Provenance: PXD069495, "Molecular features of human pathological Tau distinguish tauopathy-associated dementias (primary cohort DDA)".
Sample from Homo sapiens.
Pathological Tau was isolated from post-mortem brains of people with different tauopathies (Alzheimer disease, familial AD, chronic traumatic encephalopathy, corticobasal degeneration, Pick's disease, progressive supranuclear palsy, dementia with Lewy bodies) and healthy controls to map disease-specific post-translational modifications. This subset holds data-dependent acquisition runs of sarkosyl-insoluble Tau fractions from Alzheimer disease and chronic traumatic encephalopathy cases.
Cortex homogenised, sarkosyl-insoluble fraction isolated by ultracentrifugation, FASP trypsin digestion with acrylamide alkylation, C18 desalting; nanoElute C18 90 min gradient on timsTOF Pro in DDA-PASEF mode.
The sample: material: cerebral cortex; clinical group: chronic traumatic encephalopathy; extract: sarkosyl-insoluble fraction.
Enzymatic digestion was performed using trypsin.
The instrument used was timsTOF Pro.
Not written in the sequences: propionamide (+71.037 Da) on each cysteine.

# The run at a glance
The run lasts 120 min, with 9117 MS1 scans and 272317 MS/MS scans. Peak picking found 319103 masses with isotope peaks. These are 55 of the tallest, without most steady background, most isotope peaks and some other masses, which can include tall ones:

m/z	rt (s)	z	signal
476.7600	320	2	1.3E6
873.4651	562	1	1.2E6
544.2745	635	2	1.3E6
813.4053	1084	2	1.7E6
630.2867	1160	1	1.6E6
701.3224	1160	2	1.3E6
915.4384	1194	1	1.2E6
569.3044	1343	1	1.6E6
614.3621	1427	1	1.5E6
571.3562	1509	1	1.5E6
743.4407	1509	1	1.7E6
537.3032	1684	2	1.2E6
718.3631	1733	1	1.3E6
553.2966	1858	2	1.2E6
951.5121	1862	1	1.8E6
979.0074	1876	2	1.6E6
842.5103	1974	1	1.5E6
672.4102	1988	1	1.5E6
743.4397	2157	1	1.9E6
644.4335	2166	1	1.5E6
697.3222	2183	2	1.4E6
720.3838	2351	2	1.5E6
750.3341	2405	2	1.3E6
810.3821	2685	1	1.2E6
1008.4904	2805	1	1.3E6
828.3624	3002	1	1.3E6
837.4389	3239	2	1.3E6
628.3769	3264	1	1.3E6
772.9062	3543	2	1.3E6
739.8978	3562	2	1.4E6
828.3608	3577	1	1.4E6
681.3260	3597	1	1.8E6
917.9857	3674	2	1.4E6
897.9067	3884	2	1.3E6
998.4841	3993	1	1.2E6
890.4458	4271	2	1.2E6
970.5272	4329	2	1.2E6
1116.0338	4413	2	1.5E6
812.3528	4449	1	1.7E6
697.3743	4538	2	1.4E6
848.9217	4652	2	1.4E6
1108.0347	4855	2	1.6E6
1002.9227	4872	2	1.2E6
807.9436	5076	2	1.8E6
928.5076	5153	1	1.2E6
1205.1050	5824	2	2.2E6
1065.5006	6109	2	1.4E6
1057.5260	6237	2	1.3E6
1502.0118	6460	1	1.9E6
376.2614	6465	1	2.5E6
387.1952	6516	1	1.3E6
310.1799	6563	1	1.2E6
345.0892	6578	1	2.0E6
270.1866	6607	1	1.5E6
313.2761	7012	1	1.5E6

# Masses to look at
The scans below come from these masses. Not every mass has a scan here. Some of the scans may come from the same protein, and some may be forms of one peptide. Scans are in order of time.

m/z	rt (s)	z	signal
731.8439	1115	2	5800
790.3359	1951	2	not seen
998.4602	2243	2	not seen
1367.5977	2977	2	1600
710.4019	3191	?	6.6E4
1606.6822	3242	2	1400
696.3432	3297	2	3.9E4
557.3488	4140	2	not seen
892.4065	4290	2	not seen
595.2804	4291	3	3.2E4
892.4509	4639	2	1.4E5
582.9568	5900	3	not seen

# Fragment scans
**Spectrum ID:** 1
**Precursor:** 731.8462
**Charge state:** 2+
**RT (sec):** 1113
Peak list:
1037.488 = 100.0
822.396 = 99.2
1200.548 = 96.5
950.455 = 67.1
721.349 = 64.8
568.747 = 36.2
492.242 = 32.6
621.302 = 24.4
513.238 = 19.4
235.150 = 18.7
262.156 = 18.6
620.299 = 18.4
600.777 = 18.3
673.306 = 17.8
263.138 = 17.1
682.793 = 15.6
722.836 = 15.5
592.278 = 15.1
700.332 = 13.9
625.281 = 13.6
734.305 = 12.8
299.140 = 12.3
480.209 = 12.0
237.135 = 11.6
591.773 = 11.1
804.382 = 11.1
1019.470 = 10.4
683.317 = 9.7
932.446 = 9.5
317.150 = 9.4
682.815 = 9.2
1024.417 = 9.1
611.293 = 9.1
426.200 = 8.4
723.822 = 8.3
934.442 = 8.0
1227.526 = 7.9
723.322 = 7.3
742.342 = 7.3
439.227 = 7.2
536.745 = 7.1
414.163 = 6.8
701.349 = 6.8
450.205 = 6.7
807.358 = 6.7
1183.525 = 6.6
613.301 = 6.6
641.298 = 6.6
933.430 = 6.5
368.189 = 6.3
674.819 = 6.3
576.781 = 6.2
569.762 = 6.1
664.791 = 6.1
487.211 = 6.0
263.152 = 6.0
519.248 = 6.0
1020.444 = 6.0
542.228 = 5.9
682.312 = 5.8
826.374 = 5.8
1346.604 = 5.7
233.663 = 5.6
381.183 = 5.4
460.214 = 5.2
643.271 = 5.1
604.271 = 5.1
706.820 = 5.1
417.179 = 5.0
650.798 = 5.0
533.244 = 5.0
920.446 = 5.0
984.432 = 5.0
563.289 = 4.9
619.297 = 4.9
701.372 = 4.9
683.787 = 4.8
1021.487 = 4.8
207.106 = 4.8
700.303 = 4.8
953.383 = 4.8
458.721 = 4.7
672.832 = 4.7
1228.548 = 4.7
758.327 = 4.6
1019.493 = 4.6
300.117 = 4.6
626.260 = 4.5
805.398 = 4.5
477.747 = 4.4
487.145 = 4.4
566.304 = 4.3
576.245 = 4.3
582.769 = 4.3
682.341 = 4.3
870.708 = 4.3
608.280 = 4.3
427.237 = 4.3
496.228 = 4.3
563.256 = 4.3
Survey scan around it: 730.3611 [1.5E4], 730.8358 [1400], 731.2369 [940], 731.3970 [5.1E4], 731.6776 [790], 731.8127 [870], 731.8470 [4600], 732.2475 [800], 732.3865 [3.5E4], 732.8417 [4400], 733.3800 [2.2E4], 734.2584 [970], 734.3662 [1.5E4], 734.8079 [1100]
What each peak is: y4+ (492.242), y5+ +Q (620.299), y6+ +T (721.349), y7+ +T (822.396), y8+ +Q (950.455), y9+ +S (1037.488), y9++ (519.248), y10+ +Y (1200.548), y10++ (600.777), y11++ +Y (682.312), b2+ +VY (263.138), b3+ +Y (426.200), b4+ +S (513.238), b5+ +Q (641.298), b6+ +T (742.342), y7-H2O+ (804.382), y8-H2O+ (932.446), y8-NH3+ (933.430), y9-H2O+ (1019.470), y10-H2O++ (591.773), y11-NH3+ (1346.604), y11-H2O++ (673.306), b7-NH3+ (826.374), b10-H2O+ (1183.525), a5+ (613.301), parent-H2O++ (722.836), parent-NH3++ (723.322), int YYS (414.163), int YSQT (480.209), int YYSQ (542.228), y10-H2O++ iso1 (592.278), y11++ iso1 (682.815), y11++ iso2 (683.317), parent-NH3++ iso1 (723.822)
Proposed sequence: VYYSQTTQTESR [confident]
Protein: ATP-sensitive inward rectifier potassium channel 10 (KCNJ10, P78508)

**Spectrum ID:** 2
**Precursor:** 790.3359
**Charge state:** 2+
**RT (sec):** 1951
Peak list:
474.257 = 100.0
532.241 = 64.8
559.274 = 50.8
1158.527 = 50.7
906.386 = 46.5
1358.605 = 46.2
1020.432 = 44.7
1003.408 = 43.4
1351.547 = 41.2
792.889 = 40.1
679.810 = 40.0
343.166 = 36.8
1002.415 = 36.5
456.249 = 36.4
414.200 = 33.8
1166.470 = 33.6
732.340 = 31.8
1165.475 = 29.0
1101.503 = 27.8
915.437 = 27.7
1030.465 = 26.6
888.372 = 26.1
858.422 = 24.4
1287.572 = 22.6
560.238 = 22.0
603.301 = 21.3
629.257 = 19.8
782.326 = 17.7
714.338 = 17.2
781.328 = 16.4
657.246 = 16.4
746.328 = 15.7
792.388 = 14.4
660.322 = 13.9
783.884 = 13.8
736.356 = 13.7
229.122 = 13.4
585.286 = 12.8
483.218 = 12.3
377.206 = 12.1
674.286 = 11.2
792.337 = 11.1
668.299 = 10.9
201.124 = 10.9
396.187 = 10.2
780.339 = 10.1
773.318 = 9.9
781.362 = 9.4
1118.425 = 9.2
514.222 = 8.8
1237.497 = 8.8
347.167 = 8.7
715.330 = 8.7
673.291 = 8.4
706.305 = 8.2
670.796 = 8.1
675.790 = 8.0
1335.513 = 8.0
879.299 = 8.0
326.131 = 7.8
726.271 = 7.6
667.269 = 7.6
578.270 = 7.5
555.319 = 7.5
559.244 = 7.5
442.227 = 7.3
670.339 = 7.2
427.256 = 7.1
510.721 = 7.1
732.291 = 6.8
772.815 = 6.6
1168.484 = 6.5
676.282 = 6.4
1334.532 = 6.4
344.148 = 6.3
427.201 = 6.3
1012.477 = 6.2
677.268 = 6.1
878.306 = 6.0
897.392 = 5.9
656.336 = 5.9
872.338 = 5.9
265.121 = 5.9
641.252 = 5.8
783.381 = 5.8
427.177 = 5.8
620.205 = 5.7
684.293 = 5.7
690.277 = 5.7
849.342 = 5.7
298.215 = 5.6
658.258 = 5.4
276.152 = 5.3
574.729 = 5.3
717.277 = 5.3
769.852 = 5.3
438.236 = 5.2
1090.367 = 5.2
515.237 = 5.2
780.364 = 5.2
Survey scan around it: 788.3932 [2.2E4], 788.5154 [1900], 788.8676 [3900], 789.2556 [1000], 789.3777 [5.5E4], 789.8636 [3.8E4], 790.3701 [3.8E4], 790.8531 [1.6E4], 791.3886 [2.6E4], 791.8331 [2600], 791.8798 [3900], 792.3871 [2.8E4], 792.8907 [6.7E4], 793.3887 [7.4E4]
What each peak is: none
Proposed sequence: unassigned

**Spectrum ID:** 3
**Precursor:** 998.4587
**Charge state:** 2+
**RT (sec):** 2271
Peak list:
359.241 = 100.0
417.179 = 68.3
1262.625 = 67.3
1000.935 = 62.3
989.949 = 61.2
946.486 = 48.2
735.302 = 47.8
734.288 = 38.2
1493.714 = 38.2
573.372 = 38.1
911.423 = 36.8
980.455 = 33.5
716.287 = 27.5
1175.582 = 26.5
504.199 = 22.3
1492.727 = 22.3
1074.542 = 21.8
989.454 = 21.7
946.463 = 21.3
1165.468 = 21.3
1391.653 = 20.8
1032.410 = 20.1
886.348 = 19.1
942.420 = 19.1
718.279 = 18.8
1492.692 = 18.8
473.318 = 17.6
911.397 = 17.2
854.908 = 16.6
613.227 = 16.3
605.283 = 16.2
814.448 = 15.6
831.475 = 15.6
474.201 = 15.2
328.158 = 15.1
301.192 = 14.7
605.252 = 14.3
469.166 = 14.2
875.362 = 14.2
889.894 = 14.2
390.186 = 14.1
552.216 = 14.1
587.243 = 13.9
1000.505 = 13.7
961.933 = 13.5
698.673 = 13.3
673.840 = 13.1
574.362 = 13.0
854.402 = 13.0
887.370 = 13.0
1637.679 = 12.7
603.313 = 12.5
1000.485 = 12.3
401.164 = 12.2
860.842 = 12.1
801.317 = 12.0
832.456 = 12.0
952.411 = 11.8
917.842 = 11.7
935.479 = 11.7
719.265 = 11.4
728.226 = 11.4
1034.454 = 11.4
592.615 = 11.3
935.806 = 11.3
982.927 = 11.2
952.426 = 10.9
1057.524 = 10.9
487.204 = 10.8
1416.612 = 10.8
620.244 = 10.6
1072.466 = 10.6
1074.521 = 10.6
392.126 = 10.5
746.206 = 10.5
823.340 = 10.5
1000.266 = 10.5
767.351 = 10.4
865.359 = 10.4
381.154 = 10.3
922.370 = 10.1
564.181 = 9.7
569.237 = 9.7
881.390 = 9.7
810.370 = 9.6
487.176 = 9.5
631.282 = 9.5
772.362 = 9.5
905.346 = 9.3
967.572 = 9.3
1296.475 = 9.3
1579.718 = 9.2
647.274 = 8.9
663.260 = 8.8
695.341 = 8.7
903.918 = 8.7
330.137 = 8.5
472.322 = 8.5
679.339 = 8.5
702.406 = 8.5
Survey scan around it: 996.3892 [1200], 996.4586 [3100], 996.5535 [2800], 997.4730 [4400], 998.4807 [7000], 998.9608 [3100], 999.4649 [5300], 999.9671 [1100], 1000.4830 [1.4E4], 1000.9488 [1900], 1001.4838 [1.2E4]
What each peak is: y3+ +ALR (359.241), y4+ +L (472.322), y5+ +T (573.372), y6+ +E (702.406), y8+ +DE (946.486), y9+ +Q (1074.542), y10+ +T (1175.582), y11+ +S (1262.625), y12+ +E (1391.653), y13+ +T (1492.727), y14+ +S (1579.718), y15++ +Q (854.402), y16++ +N (911.423), b4+ (417.179), b5+ +S (504.199), b6+ +T (605.252), b7+ +E (734.288), b9+ +ST (922.370), b11+ +QD (1165.468), b15+ (1637.679), y9-NH3+ (1057.524), b5-NH3+ (487.176), b6-H2O+ (587.243), b7-H2O+ (716.287), b9-NH3+ (905.346), b10-H2O+ (1032.410), parent-H2O++ (989.454), parent-NH3++ (989.949), int SNQ (330.137), y15++ iso1 (854.908)
Proposed sequence: SSNQSTESTQDEETLALR [confident]
Protein: Uncharacterized protein KIAA0513 (KIAA0513, O60268)

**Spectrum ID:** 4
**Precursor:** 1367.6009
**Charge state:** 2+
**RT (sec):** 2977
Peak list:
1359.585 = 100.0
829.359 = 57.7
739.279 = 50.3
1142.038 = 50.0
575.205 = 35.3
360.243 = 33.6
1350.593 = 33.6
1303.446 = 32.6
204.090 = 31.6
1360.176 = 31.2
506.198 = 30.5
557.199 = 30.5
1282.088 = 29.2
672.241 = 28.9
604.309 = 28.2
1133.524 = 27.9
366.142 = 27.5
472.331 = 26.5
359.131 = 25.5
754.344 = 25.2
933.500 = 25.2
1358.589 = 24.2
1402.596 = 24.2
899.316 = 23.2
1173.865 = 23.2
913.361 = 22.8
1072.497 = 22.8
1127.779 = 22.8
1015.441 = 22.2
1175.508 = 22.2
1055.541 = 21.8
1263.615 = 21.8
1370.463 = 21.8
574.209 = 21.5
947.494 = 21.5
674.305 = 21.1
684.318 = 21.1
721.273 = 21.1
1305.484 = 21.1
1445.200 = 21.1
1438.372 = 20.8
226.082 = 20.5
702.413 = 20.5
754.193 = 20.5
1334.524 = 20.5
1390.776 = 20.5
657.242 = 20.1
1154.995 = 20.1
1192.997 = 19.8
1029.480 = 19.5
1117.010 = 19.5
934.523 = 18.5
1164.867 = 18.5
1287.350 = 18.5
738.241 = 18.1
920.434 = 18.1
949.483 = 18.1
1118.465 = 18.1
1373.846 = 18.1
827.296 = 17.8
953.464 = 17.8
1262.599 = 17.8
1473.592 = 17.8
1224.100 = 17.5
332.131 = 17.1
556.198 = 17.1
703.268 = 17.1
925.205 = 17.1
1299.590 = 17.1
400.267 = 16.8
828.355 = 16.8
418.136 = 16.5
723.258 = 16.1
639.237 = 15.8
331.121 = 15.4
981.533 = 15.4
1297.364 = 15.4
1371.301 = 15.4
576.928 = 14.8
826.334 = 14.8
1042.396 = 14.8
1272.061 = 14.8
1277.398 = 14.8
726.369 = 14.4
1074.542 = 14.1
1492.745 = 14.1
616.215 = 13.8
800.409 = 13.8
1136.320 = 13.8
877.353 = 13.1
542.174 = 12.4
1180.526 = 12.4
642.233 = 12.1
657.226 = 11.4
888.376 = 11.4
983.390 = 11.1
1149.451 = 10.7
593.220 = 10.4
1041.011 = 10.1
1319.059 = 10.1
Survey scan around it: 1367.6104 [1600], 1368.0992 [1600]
Compared with scan 3, the neutral mass is about 738.28 Da heavier. The peaks in common include that scan's y4+, y6+, y9+ and y11+.
What each peak is: y4+ (472.331), y6+ +ET (702.413), y9+ +QDE (1074.542), y11+ +ST (1262.599), b7+ (739.279), b8+ +S (826.334), b9+ +S (913.361), y23-NH3++ (1272.061), b6-H2O+ (574.209), b6-NH3+ (575.205), b7-H2O+ (721.273), parent-H2O++ (1358.589)
Proposed sequence: SSSNESFSSNQSTESTQDEETLALR [fairly confident]
Protein: Uncharacterized protein KIAA0513 (KIAA0513, O60268)

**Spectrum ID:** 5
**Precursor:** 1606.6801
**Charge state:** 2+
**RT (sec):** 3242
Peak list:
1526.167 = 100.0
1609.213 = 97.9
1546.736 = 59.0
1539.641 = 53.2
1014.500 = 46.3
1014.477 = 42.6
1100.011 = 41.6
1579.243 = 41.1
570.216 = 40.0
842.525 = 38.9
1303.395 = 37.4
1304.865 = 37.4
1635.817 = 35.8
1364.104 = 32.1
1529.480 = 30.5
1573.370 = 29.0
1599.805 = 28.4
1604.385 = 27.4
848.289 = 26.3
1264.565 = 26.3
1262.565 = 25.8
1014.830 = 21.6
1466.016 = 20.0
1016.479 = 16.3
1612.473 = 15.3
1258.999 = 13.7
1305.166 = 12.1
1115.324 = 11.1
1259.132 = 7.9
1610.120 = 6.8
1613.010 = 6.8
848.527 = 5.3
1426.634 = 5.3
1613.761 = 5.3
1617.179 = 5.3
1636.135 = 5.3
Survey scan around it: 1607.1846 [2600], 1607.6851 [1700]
What each peak is: none
Proposed sequence: no reliable match

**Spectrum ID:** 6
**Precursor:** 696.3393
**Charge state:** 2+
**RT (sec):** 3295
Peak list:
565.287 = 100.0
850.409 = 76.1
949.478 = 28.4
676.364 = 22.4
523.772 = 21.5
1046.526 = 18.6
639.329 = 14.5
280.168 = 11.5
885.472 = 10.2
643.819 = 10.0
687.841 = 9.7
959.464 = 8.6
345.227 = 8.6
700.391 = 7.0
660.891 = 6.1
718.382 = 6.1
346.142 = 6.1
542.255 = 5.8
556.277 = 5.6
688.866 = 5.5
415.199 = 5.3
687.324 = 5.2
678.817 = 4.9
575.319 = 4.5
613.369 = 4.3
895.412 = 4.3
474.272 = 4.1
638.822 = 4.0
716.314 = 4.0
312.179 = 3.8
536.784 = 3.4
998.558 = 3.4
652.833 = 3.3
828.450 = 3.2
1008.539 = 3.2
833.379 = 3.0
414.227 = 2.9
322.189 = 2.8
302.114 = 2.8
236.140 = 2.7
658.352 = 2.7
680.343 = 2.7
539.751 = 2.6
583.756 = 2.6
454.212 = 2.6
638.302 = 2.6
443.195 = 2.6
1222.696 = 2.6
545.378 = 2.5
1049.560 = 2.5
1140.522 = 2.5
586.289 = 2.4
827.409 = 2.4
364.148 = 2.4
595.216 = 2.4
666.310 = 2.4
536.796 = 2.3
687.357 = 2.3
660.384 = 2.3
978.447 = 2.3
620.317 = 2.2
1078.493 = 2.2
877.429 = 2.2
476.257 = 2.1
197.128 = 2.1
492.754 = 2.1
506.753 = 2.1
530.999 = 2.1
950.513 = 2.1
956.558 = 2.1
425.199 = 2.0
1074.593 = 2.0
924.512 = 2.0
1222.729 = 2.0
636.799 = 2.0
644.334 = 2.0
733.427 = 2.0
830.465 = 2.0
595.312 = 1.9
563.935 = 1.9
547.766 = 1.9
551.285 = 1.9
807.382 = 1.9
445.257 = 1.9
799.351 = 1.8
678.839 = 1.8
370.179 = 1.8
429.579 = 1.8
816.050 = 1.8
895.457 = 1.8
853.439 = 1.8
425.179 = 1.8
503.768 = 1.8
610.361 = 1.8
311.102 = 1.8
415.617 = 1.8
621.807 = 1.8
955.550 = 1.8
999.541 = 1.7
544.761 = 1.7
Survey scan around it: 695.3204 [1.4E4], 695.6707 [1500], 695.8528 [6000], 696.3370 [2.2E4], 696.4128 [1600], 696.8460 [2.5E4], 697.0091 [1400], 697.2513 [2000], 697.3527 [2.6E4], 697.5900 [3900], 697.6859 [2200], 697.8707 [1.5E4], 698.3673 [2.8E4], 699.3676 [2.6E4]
What each peak is: y3+ +LGR (345.227), y4+ +E (474.272), y5+ +T (575.319), y6+ +T (676.364), y7+ +C (850.409), y8+ +V (949.478), y9+ +P (1046.526), y9++ (523.772), y10++ +T(-18.01) (565.287), y11++ +F (638.822), b3+ +DFT(-18.01) (346.142), b4+ +P (443.195), b5+ +V (542.255), b6+ +C (716.314), y6-H2O+ (658.352), y7-NH3+ (833.379), y10-H2O++ (556.277), b4-H2O+ (425.179), b7-H2O+ (799.351), a4+ (415.199), parent-H2O++ (687.324), int PV (197.128), int T(-18.01)PV (280.168), int T(-18.01)PVC (454.212)
Proposed sequence: DFT(-18.01)PVCTTELGR [fairly confident]
Protein: Peroxiredoxin-6 (PRDX6, P30041)

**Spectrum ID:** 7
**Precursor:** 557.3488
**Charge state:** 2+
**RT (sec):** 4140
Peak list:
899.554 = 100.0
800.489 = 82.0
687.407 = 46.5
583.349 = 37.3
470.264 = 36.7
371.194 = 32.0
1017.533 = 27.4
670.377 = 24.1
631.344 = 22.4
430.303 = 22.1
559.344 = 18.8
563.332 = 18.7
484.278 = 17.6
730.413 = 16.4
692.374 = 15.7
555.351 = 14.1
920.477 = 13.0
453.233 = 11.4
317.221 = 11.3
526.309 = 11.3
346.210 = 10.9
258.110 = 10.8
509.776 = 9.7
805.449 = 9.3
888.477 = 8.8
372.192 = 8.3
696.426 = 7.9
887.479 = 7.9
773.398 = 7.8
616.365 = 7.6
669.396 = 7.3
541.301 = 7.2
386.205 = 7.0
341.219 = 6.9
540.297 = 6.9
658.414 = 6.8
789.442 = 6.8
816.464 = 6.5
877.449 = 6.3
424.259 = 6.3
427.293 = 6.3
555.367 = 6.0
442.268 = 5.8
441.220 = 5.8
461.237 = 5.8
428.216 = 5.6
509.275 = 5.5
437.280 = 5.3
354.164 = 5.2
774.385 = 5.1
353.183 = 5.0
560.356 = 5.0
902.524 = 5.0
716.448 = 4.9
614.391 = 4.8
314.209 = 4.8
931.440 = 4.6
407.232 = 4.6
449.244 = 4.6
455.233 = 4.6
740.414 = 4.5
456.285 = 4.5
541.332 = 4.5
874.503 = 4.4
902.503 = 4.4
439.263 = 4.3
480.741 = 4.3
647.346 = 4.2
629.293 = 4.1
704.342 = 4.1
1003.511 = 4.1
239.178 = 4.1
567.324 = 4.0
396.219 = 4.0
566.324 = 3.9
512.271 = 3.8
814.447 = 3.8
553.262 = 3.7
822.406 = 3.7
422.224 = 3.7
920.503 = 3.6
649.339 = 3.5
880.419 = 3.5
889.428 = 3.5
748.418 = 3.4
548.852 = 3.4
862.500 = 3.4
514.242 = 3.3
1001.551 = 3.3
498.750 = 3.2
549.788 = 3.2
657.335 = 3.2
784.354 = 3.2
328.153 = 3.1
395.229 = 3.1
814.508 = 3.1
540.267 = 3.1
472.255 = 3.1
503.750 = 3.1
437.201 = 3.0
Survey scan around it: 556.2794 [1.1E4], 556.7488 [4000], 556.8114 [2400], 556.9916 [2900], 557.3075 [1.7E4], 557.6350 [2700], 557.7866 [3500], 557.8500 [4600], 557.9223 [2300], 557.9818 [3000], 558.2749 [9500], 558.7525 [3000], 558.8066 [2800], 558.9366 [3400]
What each peak is: y3+ +IGK (317.221), y4+ +I (430.303), y5+ +E (559.344), y6+ +Q (687.407), y7+ +L (800.489), y8+ +V (899.554), b3+ +TIV (314.209), b4+ +L (427.293), b5+ +Q (555.351), y5-H2O+ (541.332), y6-H2O+ (669.396), y6-NH3+ (670.377), int VLQ (341.219), int LQE-H2O (353.183), int LQE (371.194), int VLQE (470.264), int LQEI (484.278)
Proposed sequence: TIVLQEIIGK [confident]
Protein: Activin receptor type-1B (ACVR1B, P36896)

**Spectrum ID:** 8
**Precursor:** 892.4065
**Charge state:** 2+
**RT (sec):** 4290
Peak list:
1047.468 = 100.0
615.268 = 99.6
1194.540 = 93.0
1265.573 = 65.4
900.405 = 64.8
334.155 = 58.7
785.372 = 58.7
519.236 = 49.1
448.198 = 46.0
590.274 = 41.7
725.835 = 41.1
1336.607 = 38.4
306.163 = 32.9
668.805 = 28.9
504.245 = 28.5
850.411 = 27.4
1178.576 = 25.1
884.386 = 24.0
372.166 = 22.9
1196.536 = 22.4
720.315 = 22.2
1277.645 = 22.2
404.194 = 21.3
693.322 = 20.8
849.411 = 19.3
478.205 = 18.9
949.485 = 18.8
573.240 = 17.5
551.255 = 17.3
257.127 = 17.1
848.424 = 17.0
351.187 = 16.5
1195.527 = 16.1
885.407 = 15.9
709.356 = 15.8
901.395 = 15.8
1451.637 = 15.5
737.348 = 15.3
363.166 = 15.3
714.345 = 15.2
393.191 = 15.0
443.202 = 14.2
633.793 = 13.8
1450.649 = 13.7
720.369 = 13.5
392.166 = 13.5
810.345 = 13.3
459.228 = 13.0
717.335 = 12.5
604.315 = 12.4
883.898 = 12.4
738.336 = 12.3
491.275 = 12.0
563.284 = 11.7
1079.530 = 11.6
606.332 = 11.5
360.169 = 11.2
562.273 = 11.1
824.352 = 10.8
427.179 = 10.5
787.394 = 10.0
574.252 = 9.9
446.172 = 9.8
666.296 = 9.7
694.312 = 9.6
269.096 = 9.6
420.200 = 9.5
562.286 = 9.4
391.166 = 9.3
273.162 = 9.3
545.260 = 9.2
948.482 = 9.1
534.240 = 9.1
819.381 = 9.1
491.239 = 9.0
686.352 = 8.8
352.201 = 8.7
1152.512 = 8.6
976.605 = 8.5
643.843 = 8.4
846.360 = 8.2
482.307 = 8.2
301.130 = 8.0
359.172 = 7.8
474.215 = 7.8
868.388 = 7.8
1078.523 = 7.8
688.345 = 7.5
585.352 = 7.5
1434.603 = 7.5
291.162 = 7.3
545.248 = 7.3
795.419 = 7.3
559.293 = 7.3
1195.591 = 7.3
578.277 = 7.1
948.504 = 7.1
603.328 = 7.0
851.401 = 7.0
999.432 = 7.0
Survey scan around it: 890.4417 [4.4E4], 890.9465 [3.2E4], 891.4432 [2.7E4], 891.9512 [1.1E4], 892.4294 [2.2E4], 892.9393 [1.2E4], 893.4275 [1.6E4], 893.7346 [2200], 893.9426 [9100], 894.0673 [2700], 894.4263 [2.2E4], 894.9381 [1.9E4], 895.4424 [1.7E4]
What each peak is: y3+ +CER (478.205), y4+ +H (615.268), y5+ +V (714.345), y6+ +A (785.372), y7+ +D (900.405), y8+ +F (1047.468), y9+ +F (1194.540), y10+ +A (1265.573), y11+ +A (1336.607), y11++ (668.805), y12+ +N (1450.649), y12++ (725.835), b2+ +FW (334.155), b3+ +N (448.198), b4+ +A (519.236), b5+ +A (590.274), b6+ +F (737.348), b8+ +FD (999.432), y13-NH3++ (810.345), b5-NH3+ (573.240), b6-NH3+ (720.315), b10-NH3+ (1152.512), a2+ (306.163), a3+ (420.200), a4+ (491.239), a5+ (562.273), parent-NH3++ (883.898), int NAA (257.127), int WN (301.130), int WNA (372.166), int NAAF (404.194), int WNAA (443.202)
Proposed sequence: FWNAAFFDAVHCER [confident]
Protein: Uncharacterized protein KIAA0513 (KIAA0513, O60268)

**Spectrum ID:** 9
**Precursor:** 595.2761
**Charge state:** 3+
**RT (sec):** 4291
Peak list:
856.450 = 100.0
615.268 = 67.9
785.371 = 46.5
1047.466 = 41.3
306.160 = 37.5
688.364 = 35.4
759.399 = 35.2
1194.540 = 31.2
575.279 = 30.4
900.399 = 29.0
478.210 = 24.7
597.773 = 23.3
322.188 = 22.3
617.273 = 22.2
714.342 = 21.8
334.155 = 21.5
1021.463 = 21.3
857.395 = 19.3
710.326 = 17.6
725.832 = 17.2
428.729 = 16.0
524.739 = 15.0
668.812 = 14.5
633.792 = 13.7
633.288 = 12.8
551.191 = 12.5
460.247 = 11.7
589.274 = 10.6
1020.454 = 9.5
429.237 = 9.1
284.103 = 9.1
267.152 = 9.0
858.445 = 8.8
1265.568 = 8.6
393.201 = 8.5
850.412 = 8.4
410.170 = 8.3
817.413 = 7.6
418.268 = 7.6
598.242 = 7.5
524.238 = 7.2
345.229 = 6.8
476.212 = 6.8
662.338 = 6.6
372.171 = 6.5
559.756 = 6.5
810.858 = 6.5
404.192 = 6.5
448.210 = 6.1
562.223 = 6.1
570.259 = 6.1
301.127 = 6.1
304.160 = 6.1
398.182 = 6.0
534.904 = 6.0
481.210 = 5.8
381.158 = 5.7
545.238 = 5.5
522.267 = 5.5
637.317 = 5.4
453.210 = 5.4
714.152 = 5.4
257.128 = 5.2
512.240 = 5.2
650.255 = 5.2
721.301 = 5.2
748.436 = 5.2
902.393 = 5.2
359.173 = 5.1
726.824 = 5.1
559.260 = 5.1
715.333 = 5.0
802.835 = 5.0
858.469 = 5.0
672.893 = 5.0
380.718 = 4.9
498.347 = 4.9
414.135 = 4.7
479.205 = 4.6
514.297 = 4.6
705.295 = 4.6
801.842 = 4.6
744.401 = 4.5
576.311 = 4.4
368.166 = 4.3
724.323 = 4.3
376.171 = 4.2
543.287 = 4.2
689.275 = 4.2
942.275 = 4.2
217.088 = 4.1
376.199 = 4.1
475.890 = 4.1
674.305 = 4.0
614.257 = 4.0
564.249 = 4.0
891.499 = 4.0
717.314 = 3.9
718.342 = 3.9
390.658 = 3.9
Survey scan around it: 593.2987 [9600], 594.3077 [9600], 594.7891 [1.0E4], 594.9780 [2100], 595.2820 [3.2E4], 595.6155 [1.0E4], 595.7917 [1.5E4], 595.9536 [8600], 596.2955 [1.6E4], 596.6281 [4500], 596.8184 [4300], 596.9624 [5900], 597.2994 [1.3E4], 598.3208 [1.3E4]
Same neutral mass as scan 8, at another charge and at about the same time. Shared peaks include scan 8's y5+, y6+, y7+, y8+, y9+, y10+, y11++ and y12++.
What each peak is: y2+ +ER (304.160), y3+ +C (478.210), y4+ +H (615.268), y5+ +V (714.342), y6+ +A (785.371), y7+ +D (900.399), y8+ +F (1047.466), y8++ (524.238), y9+ +F (1194.540), y9++ (597.773), y10+ +A (1265.568), y10++ (633.288), y11++ +A (668.812), y12++ +N (725.832), b2+ +FW (334.155), y4-NH3+ (598.242), y12-NH3++ (717.314), a2+ (306.160), parent-H2O+++ (589.274), int NAAF (404.192), int FFD (410.170), int AFFD (481.210), y10++ iso1 (633.792)
Proposed sequence: FWNAAFFDAVHCER [confident]
Protein: Uncharacterized protein KIAA0513 (KIAA0513, O60268)

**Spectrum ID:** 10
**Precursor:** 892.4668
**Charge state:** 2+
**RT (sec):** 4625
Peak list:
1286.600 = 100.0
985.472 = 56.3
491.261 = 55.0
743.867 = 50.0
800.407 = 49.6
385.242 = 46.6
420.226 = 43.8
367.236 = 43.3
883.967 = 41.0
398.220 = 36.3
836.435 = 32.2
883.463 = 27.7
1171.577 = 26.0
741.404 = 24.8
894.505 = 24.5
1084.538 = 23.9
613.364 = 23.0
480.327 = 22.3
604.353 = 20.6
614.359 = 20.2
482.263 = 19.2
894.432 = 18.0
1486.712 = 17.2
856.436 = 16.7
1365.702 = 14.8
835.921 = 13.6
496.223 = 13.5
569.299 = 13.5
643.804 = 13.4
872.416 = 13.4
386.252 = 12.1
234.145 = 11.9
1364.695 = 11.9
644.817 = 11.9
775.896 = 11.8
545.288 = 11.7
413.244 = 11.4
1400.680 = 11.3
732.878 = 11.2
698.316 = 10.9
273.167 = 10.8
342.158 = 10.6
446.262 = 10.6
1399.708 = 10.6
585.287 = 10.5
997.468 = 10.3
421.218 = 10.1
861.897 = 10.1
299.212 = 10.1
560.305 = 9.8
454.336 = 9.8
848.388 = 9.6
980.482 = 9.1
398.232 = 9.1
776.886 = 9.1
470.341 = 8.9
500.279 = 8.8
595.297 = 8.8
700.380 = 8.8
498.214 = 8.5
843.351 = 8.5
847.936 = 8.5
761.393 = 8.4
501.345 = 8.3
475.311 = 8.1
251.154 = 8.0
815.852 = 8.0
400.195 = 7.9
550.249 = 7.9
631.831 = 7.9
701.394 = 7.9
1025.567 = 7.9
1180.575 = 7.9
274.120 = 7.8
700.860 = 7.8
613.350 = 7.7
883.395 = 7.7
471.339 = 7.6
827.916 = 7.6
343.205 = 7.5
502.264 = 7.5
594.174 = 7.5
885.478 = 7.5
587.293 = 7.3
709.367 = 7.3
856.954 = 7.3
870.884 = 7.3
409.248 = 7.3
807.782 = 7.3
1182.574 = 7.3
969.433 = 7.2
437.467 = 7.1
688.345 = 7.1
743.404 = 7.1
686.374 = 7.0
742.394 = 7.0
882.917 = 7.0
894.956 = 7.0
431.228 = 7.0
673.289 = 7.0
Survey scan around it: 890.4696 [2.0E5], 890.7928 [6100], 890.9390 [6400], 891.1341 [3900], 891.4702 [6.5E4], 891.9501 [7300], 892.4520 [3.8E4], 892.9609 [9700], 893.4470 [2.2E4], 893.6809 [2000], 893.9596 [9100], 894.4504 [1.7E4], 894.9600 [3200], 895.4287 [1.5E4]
What each peak is: y2+ +SK (234.145), y3+ +W (420.226), y4+ +A (491.261), y5+ +L (604.353), y6+ +H (741.404), y7+ +D (856.436), y8+ +E (985.472), y9+ +V (1084.538), y10+ +S (1171.577), y11+ +D (1286.600), y11++ (643.804), y12+ +I (1399.708), y13+ +S (1486.712), y13++ (743.867), y14++ +L (800.407), y15++ +A (835.921), b4+ (385.242), b6+ +ID (613.350), b7+ +S (700.380), b11+ (1180.575), b13+ +LA (1364.695), b14++ +W (775.896), b4-H2O+ (367.236), b5-H2O+ (480.327), parent-H2O++ (883.463), parent-NH3++ (883.967), int WS (274.120), b13+ iso1 (1365.702)
Proposed sequence: IALSIDSVEDHLAWSK [confident]
Protein: Peroxiredoxin-6 (PRDX6, P30041)

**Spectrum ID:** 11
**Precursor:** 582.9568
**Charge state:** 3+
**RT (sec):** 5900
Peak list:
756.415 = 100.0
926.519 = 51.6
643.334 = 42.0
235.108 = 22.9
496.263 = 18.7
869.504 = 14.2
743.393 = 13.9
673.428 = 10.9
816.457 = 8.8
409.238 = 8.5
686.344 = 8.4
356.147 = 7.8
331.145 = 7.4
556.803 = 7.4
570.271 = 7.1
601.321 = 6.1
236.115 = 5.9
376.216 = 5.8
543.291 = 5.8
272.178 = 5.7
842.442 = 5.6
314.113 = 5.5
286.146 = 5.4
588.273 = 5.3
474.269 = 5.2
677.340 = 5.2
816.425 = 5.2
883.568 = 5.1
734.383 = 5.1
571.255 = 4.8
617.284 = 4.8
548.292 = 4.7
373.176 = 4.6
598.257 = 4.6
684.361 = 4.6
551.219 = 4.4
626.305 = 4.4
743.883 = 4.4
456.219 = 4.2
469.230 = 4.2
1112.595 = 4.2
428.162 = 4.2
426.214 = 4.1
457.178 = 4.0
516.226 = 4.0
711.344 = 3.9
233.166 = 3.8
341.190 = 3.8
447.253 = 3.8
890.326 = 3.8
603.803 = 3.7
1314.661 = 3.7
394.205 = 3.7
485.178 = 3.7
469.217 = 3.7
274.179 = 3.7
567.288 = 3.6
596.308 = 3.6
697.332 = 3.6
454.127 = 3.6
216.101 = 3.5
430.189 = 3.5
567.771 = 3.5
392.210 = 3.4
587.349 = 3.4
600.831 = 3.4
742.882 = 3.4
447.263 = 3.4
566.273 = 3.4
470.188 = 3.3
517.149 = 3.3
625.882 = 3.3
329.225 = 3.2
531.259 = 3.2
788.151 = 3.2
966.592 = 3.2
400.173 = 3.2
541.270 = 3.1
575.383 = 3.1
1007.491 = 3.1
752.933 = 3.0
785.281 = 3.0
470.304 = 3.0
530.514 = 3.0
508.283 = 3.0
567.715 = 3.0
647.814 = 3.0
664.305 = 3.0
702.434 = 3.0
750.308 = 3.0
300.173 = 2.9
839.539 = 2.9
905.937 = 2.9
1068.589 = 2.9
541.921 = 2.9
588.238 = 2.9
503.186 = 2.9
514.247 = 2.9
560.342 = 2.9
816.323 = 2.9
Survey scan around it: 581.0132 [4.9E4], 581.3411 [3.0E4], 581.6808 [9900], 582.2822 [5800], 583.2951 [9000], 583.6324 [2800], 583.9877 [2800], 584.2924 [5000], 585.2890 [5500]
What each peak is: y3+ +HPR (409.238), y4+ +S (496.263), y5+ +F (643.334), y6+ +L (756.415), y7+ +I (869.504), y8+ +G (926.519), y9+ +W (1112.595), y9++ (556.803), y11+ +DS (1314.661), y12++ +G (686.344), y13++ +L (742.882), y14++ +F (816.425), y3-NH3+ (392.210), y5-NH3+ (626.305), y9-NH3++ (548.292), y12-H2O++ (677.340), y13-NH3++ (734.383), a2+ (235.108), int FSHP (469.217)
Proposed sequence: DFLGDSWGILFSHPR [confident]
Protein: Peroxiredoxin-6 (PRDX6, P30041)

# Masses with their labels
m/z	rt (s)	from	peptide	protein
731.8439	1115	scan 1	VYYSQTTQTESR	KCNJ10
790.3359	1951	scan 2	unknown	-
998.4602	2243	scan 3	SSNQSTESTQDEETLALR	KIAA0513
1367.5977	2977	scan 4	SSSNESFSSNQSTESTQDEETLALR	KIAA0513
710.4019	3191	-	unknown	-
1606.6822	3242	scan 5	unknown	-
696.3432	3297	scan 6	DFT(-18.01)PVCTTELGR	PRDX6
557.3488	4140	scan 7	TIVLQEIIGK	ACVR1B
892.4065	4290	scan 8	FWNAAFFDAVHCER	KIAA0513
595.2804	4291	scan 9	FWNAAFFDAVHCER	KIAA0513
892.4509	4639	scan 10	IALSIDSVEDHLAWSK	PRDX6
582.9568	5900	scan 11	DFLGDSWGILFSHPR	PRDX6

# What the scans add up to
- Scans 3, 4, 8 and 9: 3 peptides of Uncharacterized protein KIAA0513 (KIAA0513, O60268). These scans cover residues 72-96 and 306-319 of its 411 residues.
- Scans 6, 10 and 11: 3 peptides of Peroxiredoxin-6 (PRDX6, P30041). These scans cover residues 27-53 and 69-84 of its 224 residues.